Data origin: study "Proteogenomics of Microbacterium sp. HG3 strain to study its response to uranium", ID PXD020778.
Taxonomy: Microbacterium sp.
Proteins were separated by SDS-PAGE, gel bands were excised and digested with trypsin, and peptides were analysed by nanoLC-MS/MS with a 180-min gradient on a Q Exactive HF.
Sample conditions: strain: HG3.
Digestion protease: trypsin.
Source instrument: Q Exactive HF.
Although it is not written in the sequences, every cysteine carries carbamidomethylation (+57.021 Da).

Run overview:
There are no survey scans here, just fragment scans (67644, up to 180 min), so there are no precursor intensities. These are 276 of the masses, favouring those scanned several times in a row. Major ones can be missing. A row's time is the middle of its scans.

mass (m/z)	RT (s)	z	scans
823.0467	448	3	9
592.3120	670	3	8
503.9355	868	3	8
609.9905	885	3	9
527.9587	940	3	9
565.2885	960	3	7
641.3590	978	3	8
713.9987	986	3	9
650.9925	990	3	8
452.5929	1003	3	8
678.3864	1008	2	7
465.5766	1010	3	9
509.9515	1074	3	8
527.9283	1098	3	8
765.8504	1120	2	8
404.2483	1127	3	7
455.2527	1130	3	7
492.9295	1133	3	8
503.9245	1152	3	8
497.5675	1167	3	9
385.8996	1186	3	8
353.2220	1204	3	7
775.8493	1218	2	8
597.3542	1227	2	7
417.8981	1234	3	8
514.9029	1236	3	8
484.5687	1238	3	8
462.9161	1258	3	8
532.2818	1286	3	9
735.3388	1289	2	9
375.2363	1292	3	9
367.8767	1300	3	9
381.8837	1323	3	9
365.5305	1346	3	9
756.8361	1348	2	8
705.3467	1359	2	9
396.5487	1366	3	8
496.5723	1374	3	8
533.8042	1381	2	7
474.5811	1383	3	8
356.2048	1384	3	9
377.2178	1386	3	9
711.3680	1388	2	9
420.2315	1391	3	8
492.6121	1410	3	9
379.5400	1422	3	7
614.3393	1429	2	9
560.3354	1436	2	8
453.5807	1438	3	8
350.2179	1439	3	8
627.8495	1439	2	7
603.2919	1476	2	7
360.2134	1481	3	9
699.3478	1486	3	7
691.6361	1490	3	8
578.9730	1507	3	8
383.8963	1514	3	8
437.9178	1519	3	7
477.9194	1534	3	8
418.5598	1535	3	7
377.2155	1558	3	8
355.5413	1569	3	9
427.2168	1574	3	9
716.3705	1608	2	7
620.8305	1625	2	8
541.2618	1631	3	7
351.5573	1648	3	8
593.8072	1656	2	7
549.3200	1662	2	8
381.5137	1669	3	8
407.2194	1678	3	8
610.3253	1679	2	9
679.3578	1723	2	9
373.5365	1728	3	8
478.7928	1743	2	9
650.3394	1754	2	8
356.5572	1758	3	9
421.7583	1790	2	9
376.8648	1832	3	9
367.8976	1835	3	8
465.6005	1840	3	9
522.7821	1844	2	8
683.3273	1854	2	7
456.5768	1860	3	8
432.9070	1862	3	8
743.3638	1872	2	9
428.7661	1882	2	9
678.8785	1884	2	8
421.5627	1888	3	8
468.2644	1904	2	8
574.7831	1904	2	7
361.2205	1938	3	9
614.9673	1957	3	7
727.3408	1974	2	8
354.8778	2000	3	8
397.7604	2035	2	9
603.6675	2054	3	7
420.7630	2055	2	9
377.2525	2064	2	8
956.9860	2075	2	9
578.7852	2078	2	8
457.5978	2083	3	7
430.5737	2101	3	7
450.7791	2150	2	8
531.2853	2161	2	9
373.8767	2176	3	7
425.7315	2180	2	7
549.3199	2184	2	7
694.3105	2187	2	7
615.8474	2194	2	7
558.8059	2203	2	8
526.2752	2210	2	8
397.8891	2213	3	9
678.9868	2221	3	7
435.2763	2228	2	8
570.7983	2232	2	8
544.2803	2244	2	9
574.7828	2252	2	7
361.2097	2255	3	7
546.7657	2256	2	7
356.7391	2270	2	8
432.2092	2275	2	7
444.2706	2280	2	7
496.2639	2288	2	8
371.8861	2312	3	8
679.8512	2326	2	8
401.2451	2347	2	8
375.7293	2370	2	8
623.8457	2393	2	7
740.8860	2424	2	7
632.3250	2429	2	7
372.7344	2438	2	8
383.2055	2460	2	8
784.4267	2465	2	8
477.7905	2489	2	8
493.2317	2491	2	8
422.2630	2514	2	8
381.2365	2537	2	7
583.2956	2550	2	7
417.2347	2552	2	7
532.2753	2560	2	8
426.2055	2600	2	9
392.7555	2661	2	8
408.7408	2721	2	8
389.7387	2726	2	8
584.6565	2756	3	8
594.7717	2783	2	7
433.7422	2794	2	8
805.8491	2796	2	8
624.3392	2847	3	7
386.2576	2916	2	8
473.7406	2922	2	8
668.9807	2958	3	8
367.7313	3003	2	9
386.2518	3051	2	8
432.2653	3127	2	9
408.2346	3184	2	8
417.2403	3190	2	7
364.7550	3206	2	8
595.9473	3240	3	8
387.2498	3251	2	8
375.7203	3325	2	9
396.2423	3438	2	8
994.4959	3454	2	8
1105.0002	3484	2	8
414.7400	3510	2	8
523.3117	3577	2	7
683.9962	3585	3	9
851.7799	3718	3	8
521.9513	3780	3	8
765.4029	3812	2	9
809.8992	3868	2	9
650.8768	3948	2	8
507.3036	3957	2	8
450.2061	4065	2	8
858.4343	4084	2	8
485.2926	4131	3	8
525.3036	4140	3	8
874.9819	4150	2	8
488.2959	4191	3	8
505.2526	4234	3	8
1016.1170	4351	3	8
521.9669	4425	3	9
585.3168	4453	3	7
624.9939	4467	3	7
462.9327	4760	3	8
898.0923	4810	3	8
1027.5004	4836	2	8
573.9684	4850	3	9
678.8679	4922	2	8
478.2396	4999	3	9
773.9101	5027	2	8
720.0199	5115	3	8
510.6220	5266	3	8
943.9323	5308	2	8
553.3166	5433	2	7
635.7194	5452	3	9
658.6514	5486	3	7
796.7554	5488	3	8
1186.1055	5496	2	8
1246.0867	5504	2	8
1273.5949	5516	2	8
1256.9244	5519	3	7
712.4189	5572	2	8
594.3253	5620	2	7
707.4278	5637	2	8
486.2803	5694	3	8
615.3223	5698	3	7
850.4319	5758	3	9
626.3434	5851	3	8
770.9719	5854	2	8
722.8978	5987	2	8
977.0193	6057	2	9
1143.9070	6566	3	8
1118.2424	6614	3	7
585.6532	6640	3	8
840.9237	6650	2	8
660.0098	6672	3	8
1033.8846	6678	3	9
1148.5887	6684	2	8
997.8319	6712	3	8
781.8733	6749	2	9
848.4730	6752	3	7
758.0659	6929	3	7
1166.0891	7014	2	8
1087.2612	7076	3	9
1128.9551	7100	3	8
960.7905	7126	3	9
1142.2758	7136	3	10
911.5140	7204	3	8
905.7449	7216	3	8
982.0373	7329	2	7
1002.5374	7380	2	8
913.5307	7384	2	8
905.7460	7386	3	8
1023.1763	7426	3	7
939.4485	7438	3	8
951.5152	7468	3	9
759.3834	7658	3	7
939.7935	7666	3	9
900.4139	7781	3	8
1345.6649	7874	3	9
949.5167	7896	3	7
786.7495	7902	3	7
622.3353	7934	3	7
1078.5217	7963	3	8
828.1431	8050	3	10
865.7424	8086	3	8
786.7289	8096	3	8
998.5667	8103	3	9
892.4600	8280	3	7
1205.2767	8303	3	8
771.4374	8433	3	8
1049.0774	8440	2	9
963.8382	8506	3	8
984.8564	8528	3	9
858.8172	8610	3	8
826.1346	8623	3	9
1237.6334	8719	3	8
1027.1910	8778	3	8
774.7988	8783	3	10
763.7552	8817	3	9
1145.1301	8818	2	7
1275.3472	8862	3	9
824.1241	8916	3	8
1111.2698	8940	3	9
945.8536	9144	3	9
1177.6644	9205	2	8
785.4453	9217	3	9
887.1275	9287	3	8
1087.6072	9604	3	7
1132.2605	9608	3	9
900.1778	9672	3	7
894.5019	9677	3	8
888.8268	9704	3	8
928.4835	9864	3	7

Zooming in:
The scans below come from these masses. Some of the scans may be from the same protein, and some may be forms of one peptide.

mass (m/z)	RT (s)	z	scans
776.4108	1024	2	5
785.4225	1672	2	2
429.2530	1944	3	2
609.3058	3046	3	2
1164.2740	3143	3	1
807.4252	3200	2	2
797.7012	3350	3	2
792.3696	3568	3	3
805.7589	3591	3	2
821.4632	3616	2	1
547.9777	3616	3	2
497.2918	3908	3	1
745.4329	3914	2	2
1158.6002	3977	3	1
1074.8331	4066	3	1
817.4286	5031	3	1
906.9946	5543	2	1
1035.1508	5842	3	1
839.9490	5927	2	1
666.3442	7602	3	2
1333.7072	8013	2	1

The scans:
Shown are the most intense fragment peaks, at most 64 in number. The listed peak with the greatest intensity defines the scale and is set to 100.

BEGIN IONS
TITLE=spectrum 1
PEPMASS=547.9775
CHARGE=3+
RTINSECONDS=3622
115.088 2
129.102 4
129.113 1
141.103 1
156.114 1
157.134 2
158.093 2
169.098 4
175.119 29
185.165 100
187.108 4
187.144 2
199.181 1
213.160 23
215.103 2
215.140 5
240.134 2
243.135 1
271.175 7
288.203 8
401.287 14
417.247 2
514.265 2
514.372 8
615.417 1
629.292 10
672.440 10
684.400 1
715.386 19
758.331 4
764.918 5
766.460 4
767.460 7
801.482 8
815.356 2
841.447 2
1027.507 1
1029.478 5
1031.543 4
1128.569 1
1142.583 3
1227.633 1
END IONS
Assignments:
immonium R	129.113
y1-NH3	158.093
y1	175.119
a2	185.165
internal TL-CO	187.144
b2	213.160
internal TL	215.140
internal IE	243.135
y2-NH3	271.175
y2	288.203
y3	401.287
internal IERD	514.265
y4	514.372
y5	615.417
y6	672.440
y12++	715.386
y13++	764.918
y7	801.482
b7	841.447
b9	1027.507
y9	1031.543
Call: LVIERDDEGTLILR 99%

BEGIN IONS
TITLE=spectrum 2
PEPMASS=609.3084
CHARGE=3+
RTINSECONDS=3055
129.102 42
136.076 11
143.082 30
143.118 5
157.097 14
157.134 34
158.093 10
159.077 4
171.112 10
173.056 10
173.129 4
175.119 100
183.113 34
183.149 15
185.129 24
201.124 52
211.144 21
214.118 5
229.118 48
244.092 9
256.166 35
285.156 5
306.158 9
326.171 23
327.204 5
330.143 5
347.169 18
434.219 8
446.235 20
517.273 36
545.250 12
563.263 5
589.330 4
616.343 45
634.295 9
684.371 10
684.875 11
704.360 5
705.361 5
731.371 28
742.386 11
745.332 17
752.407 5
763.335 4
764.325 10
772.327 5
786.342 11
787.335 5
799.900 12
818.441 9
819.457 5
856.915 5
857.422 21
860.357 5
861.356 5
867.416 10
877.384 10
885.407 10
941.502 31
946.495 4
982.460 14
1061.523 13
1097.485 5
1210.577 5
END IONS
Assignments:
internal VG-CO	129.102
internal VA-CO	143.118
internal VG	157.097
y1-NH3	158.093
internal VA	171.112
internal N[Deamidated]G	173.056
y1	175.119
internal PL-CO	183.149
a2	201.124
internal PL	211.144
b2	229.118
internal PLD	326.171
internal VAVG	327.204
y3-NH3	330.143
y3	347.169
y4	446.235
y5	517.273
y6	616.343
y13++	684.371
y13++ isotope	684.875
y7	731.371
b7	786.342
y16++	856.915
b8	885.407
y9	941.502
b9	982.460
b11	1210.577
Call: IDDN[Deamidated]GNRVPLDVAVGDR 85%; IDDNGN[Deamidated]RVPLDVAVGDR 10%
These differ only in where the modification sits.

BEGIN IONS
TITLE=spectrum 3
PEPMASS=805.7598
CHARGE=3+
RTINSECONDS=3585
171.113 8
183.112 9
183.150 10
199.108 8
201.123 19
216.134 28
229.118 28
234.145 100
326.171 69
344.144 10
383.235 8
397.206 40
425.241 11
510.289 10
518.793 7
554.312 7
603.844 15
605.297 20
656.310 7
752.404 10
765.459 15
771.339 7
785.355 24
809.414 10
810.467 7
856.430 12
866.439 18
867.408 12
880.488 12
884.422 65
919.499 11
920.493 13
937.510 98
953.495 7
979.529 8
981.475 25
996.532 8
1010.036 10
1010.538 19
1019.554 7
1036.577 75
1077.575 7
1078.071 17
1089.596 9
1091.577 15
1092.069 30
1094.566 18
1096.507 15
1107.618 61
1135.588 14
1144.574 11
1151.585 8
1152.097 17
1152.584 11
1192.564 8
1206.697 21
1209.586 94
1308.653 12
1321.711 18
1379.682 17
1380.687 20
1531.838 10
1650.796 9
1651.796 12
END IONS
Assignments:
internal VA	171.113
y3++	199.108
a2	201.123
y2-H2O	216.134
b2	229.118
y2	234.145
internal PLD	326.171
b3	344.144
y6++	383.235
y3	397.206
internal VPLD	425.241
y4	510.289
y9++	518.793
y10++	554.312
y11++	603.844
b11++	605.297
y6	765.459
b7	785.355
a8	856.430
y7	880.488
b8	884.422
y8-H2O	919.499
y8-NH3	920.493
y8	937.510
b18++	953.495
b9	981.475
b19++	1010.036
b19++ isotope	1010.538
y9-NH3	1019.554
y9	1036.577
y10-H2O	1089.596
b20++	1091.577
b20++ isotope	1092.069
b10	1094.566
y10	1107.618
y21++	1151.585
b11-NH3	1192.564
y11	1206.697
b11	1209.586
b12	1308.653
y12	1321.711
b13	1379.682
b13 isotope	1380.687
y14	1531.838
b16	1650.796
b16 isotope	1651.796
Call: IDDNGNRVPLDVAVGDRVLYSK 75%; IDDNGNRVPIDVAVGDRVLYSK 25%
I/L variants: identical fragment masses.

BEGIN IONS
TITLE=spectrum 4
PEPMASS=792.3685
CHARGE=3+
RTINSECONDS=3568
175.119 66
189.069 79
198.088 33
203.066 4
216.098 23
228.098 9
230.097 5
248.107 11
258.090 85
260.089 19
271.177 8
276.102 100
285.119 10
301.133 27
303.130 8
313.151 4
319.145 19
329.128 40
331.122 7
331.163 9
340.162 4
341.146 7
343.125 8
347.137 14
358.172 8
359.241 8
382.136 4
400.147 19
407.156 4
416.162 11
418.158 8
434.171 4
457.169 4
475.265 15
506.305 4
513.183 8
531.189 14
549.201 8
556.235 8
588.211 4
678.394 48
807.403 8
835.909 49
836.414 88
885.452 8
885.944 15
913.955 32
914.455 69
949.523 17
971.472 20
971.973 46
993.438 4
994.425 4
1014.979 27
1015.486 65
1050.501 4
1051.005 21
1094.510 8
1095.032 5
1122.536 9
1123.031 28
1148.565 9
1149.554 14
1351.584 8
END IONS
Assignments:
y1	175.119
b2	189.069
internal GSA-H2O	198.088
internal SD	203.066
internal GSA	216.098
a3	248.107
b3-H2O	258.090
internal SDG	260.089
y2-NH3	271.177
b3	276.102
internal GSAS	303.130
a4	319.145
b4-H2O	329.128
internal ASDG	331.122
b4	347.137
y3	359.241
internal GGYE	407.156
b5-H2O	416.162
b5	434.171
y8++	475.265
y4	506.305
b6-H2O	531.189
b6	549.201
b7-H2O	588.211
y6	678.394
y14++	807.403
y15++	835.909
y15++ isotope	836.414
y16++	885.452
y17++	913.955
y17++ isotope	914.455
y8	949.523
y18++	971.472
y18++ isotope	971.973
y19++	1014.979
y20++	1050.501
y22++	1122.536
y10-NH3	1148.565
Call: MGSASDGVGGYEVTDRDTAFAIR 99%

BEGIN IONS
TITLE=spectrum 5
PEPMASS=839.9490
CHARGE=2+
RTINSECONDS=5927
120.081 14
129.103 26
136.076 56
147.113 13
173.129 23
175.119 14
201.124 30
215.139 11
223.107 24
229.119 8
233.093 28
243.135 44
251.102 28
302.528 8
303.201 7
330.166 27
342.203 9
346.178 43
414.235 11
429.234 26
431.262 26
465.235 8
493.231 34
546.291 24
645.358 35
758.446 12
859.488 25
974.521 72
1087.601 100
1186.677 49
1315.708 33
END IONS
Assignments:
y1-H2O	129.103
immonium Y	136.076
y1	147.113
internal SL-CO	173.129
internal SL	201.124
internal TL	215.139
a2	223.107
internal EV	229.119
b2-H2O	233.093
internal LE	243.135
b2	251.102
y3	303.201
internal SLE	330.166
internal LEV	342.203
b3-H2O	346.178
y4-NH3	414.235
internal SLEV	429.234
y4	431.262
a4	465.235
b4	493.231
y5	546.291
y6	645.358
y7	758.446
y8	859.488
y9	974.521
y10	1087.601
y11	1186.677
y12	1315.708
Call: YSLEVLDTLVDQGVK 99%

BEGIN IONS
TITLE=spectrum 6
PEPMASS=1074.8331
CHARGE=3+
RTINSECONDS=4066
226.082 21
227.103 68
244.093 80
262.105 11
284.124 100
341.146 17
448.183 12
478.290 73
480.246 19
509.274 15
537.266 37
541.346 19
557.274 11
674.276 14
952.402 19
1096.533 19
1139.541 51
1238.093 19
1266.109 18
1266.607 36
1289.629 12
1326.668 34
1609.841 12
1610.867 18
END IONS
Assignments:
internal PE	227.103
b3-H2O	244.093
b3	262.105
internal GPE	284.124
internal GPEG	341.146
b5-H2O	448.183
y3	478.290
y8++	480.246
b7-H2O	674.276
y10-NH3	1096.533
y21++	1139.541
y24++	1266.109
y24++ isotope	1266.607
y12	1326.668
Call: SSSFGPEGPVPVDSAGYFDNVPGGTAHDFRR 60%

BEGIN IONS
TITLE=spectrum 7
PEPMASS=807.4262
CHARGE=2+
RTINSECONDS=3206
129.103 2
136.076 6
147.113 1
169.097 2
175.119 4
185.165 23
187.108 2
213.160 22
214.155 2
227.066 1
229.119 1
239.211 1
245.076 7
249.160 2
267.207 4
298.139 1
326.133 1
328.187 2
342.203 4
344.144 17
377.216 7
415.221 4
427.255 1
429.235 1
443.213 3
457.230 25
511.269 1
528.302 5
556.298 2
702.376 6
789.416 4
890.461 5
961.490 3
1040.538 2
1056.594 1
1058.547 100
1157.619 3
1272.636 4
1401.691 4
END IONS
Assignments:
internal PA	169.097
y1	175.119
a2	185.165
b2	213.160
internal ED-H2O	227.066
internal VE	229.119
internal ED	245.076
internal VED-H2O	326.133
b3	342.203
internal VED	344.144
y3	377.216
a4	429.235
internal VEDV	443.213
b4	457.230
a5	528.302
b5	556.298
y6	702.376
y7	789.416
y8	890.461
y9	961.490
y10-H2O	1040.538
y10	1058.547
y11	1157.619
y12	1272.636
y13	1401.691
Call: LVEDVPATSPLDTTR 99%

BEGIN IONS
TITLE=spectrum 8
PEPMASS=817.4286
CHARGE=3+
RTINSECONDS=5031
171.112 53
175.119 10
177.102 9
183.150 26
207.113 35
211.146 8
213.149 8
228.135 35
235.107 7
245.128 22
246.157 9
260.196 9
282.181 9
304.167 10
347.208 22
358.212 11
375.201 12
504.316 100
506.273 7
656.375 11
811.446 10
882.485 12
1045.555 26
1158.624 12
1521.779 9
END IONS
Assignments:
b2	171.112
y1	175.119
b3	228.135
internal PIA	282.181
internal VGF	304.167
a4	347.208
b4	375.201
y8	811.446
y9	882.485
y10	1045.555
y11	1158.624
y14	1521.779
Call: AVGFVGSTPIAEYIYATAAAHGKR 90%

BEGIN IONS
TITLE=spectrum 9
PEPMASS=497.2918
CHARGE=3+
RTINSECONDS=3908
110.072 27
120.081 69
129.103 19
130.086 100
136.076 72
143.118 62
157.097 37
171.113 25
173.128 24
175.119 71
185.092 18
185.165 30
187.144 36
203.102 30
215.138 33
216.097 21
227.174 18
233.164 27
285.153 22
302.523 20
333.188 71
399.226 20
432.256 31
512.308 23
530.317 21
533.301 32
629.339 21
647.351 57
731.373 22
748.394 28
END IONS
Assignments:
y1	175.119
b2-H2O	185.092
internal TL-CO	187.144
b2	203.102
internal TL	215.138
internal TN	216.097
internal LI	227.174
y3	333.188
b4-H2O	399.226
y4	432.256
b5-H2O	512.308
b5	530.317
y5	533.301
y6-H2O	629.339
y6	647.351
y7-NH3	731.373
y7	748.394
Call: TTTLILVTNTVSAR 99%

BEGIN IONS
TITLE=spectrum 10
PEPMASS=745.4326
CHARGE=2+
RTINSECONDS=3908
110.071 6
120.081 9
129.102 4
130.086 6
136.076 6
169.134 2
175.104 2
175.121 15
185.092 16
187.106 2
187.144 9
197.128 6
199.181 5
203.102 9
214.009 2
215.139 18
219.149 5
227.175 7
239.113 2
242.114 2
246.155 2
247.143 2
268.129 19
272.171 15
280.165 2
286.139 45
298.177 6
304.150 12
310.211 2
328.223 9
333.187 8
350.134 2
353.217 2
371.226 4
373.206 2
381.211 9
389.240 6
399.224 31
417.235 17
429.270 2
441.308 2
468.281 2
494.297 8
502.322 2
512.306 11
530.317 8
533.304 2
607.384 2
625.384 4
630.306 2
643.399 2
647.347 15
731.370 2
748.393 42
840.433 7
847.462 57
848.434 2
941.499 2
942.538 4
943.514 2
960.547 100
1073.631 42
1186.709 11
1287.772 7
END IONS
The same neutral mass as scan 9, at another charge and at about the same time. Shared peaks include scan 9's b2, b5, y1, y3, y5, y6 and y7.
Assignments:
y1	175.121
b2-H2O	185.092
internal VS	187.106
internal TL-CO	187.144
internal TL-H2O	197.128
internal LI-CO	199.181
b2	203.102
internal TL	215.139
internal LI	227.175
y2	246.155
b3-H2O	286.139
b3	304.150
internal TLI-H2O	310.211
internal TLI	328.223
y3	333.187
a4	389.240
b4-H2O	399.224
b4	417.235
internal TTLI	429.270
internal TLIL	441.308
a5	502.322
b5-H2O	512.306
b5	530.317
y5	533.304
b6	643.399
y6	647.347
y7-NH3	731.370
y7	748.393
y8	847.462
y9-H2O	942.538
y9-NH3	943.514
y9	960.547
y10	1073.631
y11	1186.709
y12	1287.772
Call: TTTLILVTNTVSAR 99%

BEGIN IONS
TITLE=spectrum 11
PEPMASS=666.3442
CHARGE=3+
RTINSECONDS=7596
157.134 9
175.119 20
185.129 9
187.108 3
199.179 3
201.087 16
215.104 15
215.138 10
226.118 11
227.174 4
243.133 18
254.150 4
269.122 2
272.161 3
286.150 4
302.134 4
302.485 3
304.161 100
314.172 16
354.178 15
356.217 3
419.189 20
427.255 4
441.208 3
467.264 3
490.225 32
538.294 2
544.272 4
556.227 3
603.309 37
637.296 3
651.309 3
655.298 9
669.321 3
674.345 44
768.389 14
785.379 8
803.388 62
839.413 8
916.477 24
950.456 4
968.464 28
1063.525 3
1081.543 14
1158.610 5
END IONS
Assignments:
internal IA-CO	157.134
y1	175.119
internal IA	185.129
a2	187.108
internal LL-CO	199.179
internal AE	201.087
b2	215.104
internal EL-CO	215.138
internal PQ	226.118
internal LL	227.174
internal EL	243.133
y2-H2O	286.150
b3	302.134
y2	304.161
internal IAE	314.172
internal PQQ	354.178
internal ELL	356.217
y3	419.189
internal IAEL	427.255
internal SPQQ	441.208
internal PQQI	467.264
y4	490.225
internal PQQIA	538.294
y5	603.309
b6-H2O	637.296
b6	655.298
y6	674.345
b7	768.389
y7-H2O	785.379
y7	803.388
y8	916.477
b9-H2O	950.456
b9	968.464
b10	1081.543
y10	1158.610
Call: VDSPQQIAELLEALADER 99%

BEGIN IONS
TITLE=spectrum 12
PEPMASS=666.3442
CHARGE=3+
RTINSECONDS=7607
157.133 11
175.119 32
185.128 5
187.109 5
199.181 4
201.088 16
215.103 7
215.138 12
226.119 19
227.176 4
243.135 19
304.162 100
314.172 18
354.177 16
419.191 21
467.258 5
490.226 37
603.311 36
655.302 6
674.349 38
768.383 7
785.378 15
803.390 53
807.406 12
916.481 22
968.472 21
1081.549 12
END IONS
The same precursor as scan 11 and at about the same time. Recurring here: that scan's y1, y2, y3, y4, y5, y6, y7 and y8.
Assignments:
internal IA-CO	157.133
y1	175.119
internal IA	185.128
a2	187.109
internal LL-CO	199.181
internal AE	201.088
b2	215.103
internal EL-CO	215.138
internal PQ	226.119
internal LL	227.176
internal EL	243.135
y2	304.162
internal IAE	314.172
internal PQQ	354.177
y3	419.191
y4	490.226
y5	603.311
b6	655.302
y6	674.349
b7	768.383
y7-H2O	785.378
y7	803.390
y8	916.481
b9	968.472
b10	1081.549
Call: VDSPQQIAELLEALADER 99%

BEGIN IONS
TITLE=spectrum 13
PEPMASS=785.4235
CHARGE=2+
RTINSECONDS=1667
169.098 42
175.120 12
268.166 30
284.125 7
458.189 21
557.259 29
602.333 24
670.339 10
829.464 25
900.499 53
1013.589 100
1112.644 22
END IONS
Assignments:
internal PA	169.098
y1	175.120
internal PAV	268.166
internal DPA	284.125
b5	458.189
b6	557.259
y5	602.333
b7	670.339
y7	829.464
y8	900.499
y9	1013.589
y10	1112.644
Call: SSDPAVLAQVANNKR 90%

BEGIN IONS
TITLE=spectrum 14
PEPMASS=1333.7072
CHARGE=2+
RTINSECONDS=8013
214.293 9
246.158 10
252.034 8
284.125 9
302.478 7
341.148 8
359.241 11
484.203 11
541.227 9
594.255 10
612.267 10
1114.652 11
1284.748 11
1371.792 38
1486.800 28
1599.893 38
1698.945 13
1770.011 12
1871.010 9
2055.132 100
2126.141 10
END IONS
Assignments:
y2	246.158
internal PGE	284.125
internal GPGE	341.148
y3	359.241
internal PGEEA	484.203
b6	541.227
b7-H2O	594.255
b7	612.267
y10	1114.652
y12	1284.748
y13	1371.792
y14	1486.800
y15	1599.893
y16	1698.945
y17	1770.011
y20	2055.132
y21	2126.141
Call: AGPGEEAPSTAVLDSGIEEGILTLIAR 90%

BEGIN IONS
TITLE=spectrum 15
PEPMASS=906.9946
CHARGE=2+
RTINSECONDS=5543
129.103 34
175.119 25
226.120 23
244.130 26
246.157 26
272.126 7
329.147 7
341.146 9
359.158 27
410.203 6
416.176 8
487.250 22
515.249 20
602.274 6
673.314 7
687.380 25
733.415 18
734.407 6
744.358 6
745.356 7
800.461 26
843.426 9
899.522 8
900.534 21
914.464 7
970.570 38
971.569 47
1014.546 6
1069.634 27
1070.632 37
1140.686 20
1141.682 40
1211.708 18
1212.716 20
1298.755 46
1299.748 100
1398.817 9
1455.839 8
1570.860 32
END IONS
Assignments:
y1	175.119
b2-H2O	226.120
b2	244.130
y2	246.157
internal DGV	272.126
b3-H2O	341.146
b3	359.158
b4	416.176
a5	487.250
b5	515.249
b6	602.274
b7	673.314
y7	687.380
b8	744.358
y8	800.461
b9	843.426
y9	899.522
b10	914.464
y10	970.570
y11	1069.634
y12	1140.686
y13	1211.708
y13 isotope	1212.716
y14	1298.755
Call: DKDGVSAAVAVLGLAAEAR 99%

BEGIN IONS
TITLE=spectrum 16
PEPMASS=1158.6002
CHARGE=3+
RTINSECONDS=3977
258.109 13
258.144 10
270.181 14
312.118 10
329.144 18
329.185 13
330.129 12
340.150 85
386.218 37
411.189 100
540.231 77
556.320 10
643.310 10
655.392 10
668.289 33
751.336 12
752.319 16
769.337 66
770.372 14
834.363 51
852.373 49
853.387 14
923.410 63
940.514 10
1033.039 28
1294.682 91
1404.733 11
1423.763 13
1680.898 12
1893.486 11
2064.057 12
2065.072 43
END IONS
Assignments:
internal EQ	258.109
internal KE	258.144
internal GLV	270.181
internal EAE-H2O	312.118
internal AEQ	329.144
internal EAE	330.129
b3	340.150
y4	386.218
b4	411.189
b5	540.231
y6	556.320
y7	655.392
b6	668.289
b7-H2O	751.336
b7-NH3	752.319
b7	769.337
b8-H2O	852.373
b9-H2O	923.410
y10	940.514
y13	1294.682
y20	2064.057
Call: [Gln->pyro-Glu]-QVEAEQTTASGLVIPDTAKEKPQEGEVVAVGPGR 90%

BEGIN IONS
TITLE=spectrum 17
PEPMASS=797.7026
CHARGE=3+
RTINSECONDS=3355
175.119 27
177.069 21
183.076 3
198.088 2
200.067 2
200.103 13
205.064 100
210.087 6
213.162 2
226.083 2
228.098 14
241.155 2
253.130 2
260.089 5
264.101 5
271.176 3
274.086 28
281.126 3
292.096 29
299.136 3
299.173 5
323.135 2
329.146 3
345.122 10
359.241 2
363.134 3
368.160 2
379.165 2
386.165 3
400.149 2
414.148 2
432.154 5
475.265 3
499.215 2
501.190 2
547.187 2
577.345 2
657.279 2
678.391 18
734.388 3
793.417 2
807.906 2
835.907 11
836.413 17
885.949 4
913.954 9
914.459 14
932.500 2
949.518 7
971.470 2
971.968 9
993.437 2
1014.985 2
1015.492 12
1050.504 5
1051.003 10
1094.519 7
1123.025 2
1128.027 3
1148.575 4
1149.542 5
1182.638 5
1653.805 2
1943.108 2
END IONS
Against scan 4, this peptide measures about 16.00 Da heavier. Recurring here: that scan's y6, y8, y8++, y15++, y17++, y18++, y19++ and y20++. Moved by the same mass: scan 4's b3 to 292.096, b4 to 363.134.
Assignments:
y1	175.119
a2	177.069
b2	205.064
b3-CH4SO	228.098
internal SDG	260.089
a3	264.101
y2-NH3	271.176
b3-H2O	274.086
b3	292.096
b4-CH4SO	299.136
internal DGVG	329.146
b4-H2O	345.122
y3	359.241
b4	363.134
b5-CH4SO	386.165
b5-H2O	432.154
y8++	475.265
b6-H2O	547.187
y5	577.345
y6	678.391
y7	793.417
y15++	835.907
y15++ isotope	836.413
y17++	913.954
y17++ isotope	914.459
y8-NH3	932.500
y8	949.518
y18++	971.470
y19++	1014.985
y20++	1050.504
y20++ isotope	1051.003
y10-NH3	1148.575
Call: M[Oxidation]GSASDGVGGYEVTDRDTAFAIR 99%

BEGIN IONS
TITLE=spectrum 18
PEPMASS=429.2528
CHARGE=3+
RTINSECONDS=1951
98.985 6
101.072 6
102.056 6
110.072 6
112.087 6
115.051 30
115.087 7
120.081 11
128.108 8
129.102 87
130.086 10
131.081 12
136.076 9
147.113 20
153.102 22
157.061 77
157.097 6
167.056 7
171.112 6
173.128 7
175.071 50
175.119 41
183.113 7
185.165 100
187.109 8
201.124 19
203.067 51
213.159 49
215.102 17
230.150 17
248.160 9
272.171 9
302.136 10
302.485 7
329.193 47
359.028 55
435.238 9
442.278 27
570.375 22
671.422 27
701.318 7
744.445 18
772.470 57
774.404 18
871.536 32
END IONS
Assignments:
immonium R-NH3	112.087
a2	175.071
y1	175.119
b2	203.067
b3	302.136
y3	329.193
y4	442.278
y5	570.375
y6	671.422
y7	772.470
y8	871.536
Call: SDVIVTTKLPGR 99%

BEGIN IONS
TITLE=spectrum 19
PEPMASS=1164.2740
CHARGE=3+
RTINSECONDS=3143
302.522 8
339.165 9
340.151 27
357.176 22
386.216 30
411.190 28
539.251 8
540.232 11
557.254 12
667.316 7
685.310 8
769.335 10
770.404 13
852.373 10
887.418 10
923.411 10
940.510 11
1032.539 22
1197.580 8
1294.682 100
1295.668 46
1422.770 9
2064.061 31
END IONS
Relative to scan 16, this peptide measures about 17.02 Da heavier. Shared peaks include that scan's y4, y10, y13 and y20. Shifted by that mass: that scan's b3 to 357.176, b5 to 557.254, b6 to 685.310.
Assignments:
b3-H2O	339.165
b3-NH3	340.151
b3	357.176
y4	386.216
b4-NH3	411.190
b5-H2O	539.251
b5-NH3	540.232
b5	557.254
b6-H2O	667.316
b6	685.310
b7-NH3	769.335
b8	887.418
y10	940.510
y20++	1032.539
b12-H2O	1197.580
y13	1294.682
b25-H2O++	1295.668
y14	1422.770
y20	2064.061
Call: QVEAEQTTASGLVIPDTAKEKPQEGEVVAVGPGR 90%

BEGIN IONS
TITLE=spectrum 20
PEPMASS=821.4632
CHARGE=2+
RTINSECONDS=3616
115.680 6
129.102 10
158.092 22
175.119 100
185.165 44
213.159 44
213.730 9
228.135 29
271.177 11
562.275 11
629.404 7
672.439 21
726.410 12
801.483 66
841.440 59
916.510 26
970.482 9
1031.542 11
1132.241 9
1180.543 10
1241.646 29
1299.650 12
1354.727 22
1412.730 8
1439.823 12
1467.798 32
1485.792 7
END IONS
The same neutral mass as scan 1, in a different charge state and at about the same time. The peaks in common include that scan's b2, b7, y1, y6, y7 and y9.
Assignments:
y1-NH3	158.092
y1	175.119
a2	185.165
b2	213.159
y2-NH3	271.177
y6	672.439
b6	726.410
y7	801.483
b7	841.440
y8	916.510
b8	970.482
y9	1031.542
b11	1241.646
y11-NH3	1299.650
b12	1354.727
y12-NH3	1412.730
b13	1467.798
Call: LVIERDDEGTLILR 99%

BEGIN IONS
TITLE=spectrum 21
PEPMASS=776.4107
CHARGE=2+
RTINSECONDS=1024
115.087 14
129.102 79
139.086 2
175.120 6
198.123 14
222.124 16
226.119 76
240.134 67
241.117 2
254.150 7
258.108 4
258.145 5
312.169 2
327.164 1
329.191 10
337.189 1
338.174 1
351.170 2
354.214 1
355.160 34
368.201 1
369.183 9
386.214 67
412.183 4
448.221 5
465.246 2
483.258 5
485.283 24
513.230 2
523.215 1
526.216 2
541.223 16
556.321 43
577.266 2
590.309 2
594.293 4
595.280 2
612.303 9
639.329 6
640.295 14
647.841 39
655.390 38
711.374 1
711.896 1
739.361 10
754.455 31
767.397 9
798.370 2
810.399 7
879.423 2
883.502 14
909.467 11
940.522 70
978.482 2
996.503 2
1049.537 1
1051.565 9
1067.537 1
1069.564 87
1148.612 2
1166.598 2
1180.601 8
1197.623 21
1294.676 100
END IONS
Against scan 19, the neutral mass is about 1938.99 Da lighter. Shared peaks include that scan's y4, y10 and y13.
Assignments:
y1	175.120
internal PQ-CO	198.123
internal PQ	226.119
b2-H2O	240.134
b2-NH3	241.117
internal VGP	254.150
internal QE	258.108
b2	258.145
y3-NH3	312.169
y3	329.191
b3-H2O	337.189
b3-NH3	338.174
internal KPQ	354.214
internal PQE	355.160
y4-H2O	368.201
y4	386.214
internal PQEG	412.183
b4-H2O	465.246
b4	483.258
y5	485.283
internal PQEGE	541.223
y6	556.321
y12-H2O++	590.309
b5-H2O	594.293
b5	612.303
y13-NH3++	639.329
internal PQEGEV	640.295
y13++	647.841
y7	655.390
y14++	711.896
y8	754.455
b7	798.370
b8-H2O	879.423
y9	883.502
y10	940.522
b9-H2O	978.482
b9	996.503
b10	1067.537
y11	1069.564
b11	1166.598
y12-NH3	1180.601
y12	1197.623
y13	1294.676
Call: EKPQEGEVVAVGPGR 99%

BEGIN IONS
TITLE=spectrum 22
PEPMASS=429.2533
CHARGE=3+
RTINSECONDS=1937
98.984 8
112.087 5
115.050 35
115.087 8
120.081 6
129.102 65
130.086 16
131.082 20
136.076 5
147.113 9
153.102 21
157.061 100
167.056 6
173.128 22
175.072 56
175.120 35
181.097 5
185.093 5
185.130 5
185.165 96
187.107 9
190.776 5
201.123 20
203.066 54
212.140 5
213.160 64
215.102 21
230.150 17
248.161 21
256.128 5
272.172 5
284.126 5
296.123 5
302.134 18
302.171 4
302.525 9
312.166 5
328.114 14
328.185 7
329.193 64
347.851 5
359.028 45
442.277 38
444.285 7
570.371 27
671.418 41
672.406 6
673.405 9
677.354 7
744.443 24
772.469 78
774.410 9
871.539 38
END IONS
Same precursor as scan 18 and at about the same time. Recurring here: scan 18's b3, y1, y3, y4, y5, y6, y7 and y8.
Assignments:
immonium R-NH3	112.087
a2	175.072
y1	175.120
b2	203.066
b3-H2O	284.126
b3	302.134
internal VTT	302.171
y3-NH3	312.166
internal DVI	328.185
y3	329.193
y4	442.277
internal TTKL	444.285
y5	570.371
y6	671.418
y7	772.469
y8	871.539
Call: SDVIVTTKLPGR 99%

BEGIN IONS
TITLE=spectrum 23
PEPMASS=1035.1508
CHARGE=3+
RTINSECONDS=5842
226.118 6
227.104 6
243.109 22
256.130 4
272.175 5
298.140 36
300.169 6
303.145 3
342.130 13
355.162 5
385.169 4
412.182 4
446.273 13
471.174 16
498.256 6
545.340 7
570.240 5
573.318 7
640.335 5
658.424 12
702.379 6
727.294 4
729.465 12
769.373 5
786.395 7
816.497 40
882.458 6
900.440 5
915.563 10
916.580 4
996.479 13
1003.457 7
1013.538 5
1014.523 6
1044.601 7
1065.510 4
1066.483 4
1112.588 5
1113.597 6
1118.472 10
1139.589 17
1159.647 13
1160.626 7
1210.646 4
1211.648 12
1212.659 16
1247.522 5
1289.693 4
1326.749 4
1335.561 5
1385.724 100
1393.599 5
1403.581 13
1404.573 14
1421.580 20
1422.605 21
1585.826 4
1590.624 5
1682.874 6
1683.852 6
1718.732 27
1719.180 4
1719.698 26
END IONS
Assignments:
internal EP	227.104
internal SPA	256.130
internal PAE	298.140
b2-NH3	303.145
internal PED	342.130
y4	446.273
internal EPED	471.174
y5	545.340
internal PEDEV	570.240
b5	573.318
y6	658.424
y7	729.465
y8	816.497
y9	915.563
b9	1003.457
y10	1044.601
b10	1118.472
y11	1159.647
b11	1247.522
y13	1385.724
a13	1393.599
b13-H2O	1403.581
b13-NH3	1404.573
b13	1421.580
y15	1585.826
y16	1682.874
b16	1718.732
Call: YRGPVEDADDESSPAEPEDEVSAIVSALR 99%

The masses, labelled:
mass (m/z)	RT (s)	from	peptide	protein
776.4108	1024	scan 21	EKPQEGEVVAVGPGR	groES
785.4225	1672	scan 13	SSDPAVLAQVANNKR	DEAD/DEAH box helicase (A0ACD4B3P9)
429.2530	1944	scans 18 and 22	SDVIVTTKLPGR	-
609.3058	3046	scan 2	IDDN[Deamidated]GNRVPLDVAVGDR (site uncertain)	groES
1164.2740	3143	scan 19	QVEAEQTTASGLVIPDTAKEKPQEGEVVAVGPGR	groES
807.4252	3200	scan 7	LVEDVPATSPLDTTR	-
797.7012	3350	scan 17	M[Oxidation]GSASDGVGGYEVTDRDTAFAIR	-
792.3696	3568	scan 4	MGSASDGVGGYEVTDRDTAFAIR	-
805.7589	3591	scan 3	IDDNGNRVPLDVAVGDRVLYSK (I or L uncertain)	groES
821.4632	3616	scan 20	LVIERDDEGTLILR	DEAD/DEAH box helicase (A0ACD4B3P9)
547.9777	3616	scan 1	LVIERDDEGTLILR	DEAD/DEAH box helicase (A0ACD4B3P9)
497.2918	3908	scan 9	TTTLILVTNTVSAR	DEAD/DEAH box helicase (A0ACD4B3P9)
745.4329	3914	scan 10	TTTLILVTNTVSAR	DEAD/DEAH box helicase (A0ACD4B3P9)
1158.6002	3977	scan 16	[Gln->pyro-Glu]-QVEAEQTTASGLVIPDTAKEKPQEGEVVAVGPGR	groES
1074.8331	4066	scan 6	SSSFGPEGPVPVDSAGYFDNVPGGTAHDFRR (uncertain)	-
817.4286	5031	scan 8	AVGFVGSTPIAEYIYATAAAHGKR	-
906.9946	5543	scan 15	DKDGVSAAVAVLGLAAEAR	-
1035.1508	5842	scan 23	YRGPVEDADDESSPAEPEDEVSAIVSALR	-
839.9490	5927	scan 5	YSLEVLDTLVDQGVK	-
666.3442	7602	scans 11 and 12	VDSPQQIAELLEALADER	-
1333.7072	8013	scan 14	AGPGEEAPSTAVLDSGIEEGILTLIAR	-

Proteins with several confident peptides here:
- Scans 1, 9, 10, 13 and 20: 3 peptides of DEAD/DEAH box helicase (NMQ05_13525, A0ACD4B3P9, Microbacterium maritypicum). These scans cover residues 96-124 and 222-235 of its 546 residues.
- Scans 2, 3, 16, 19 and 21: 4 peptides of Co-chaperone GroES (groES, A0ACD4B8W6, Microbacterium maritypicum). These scans cover residues 16-71 of its 98 residues.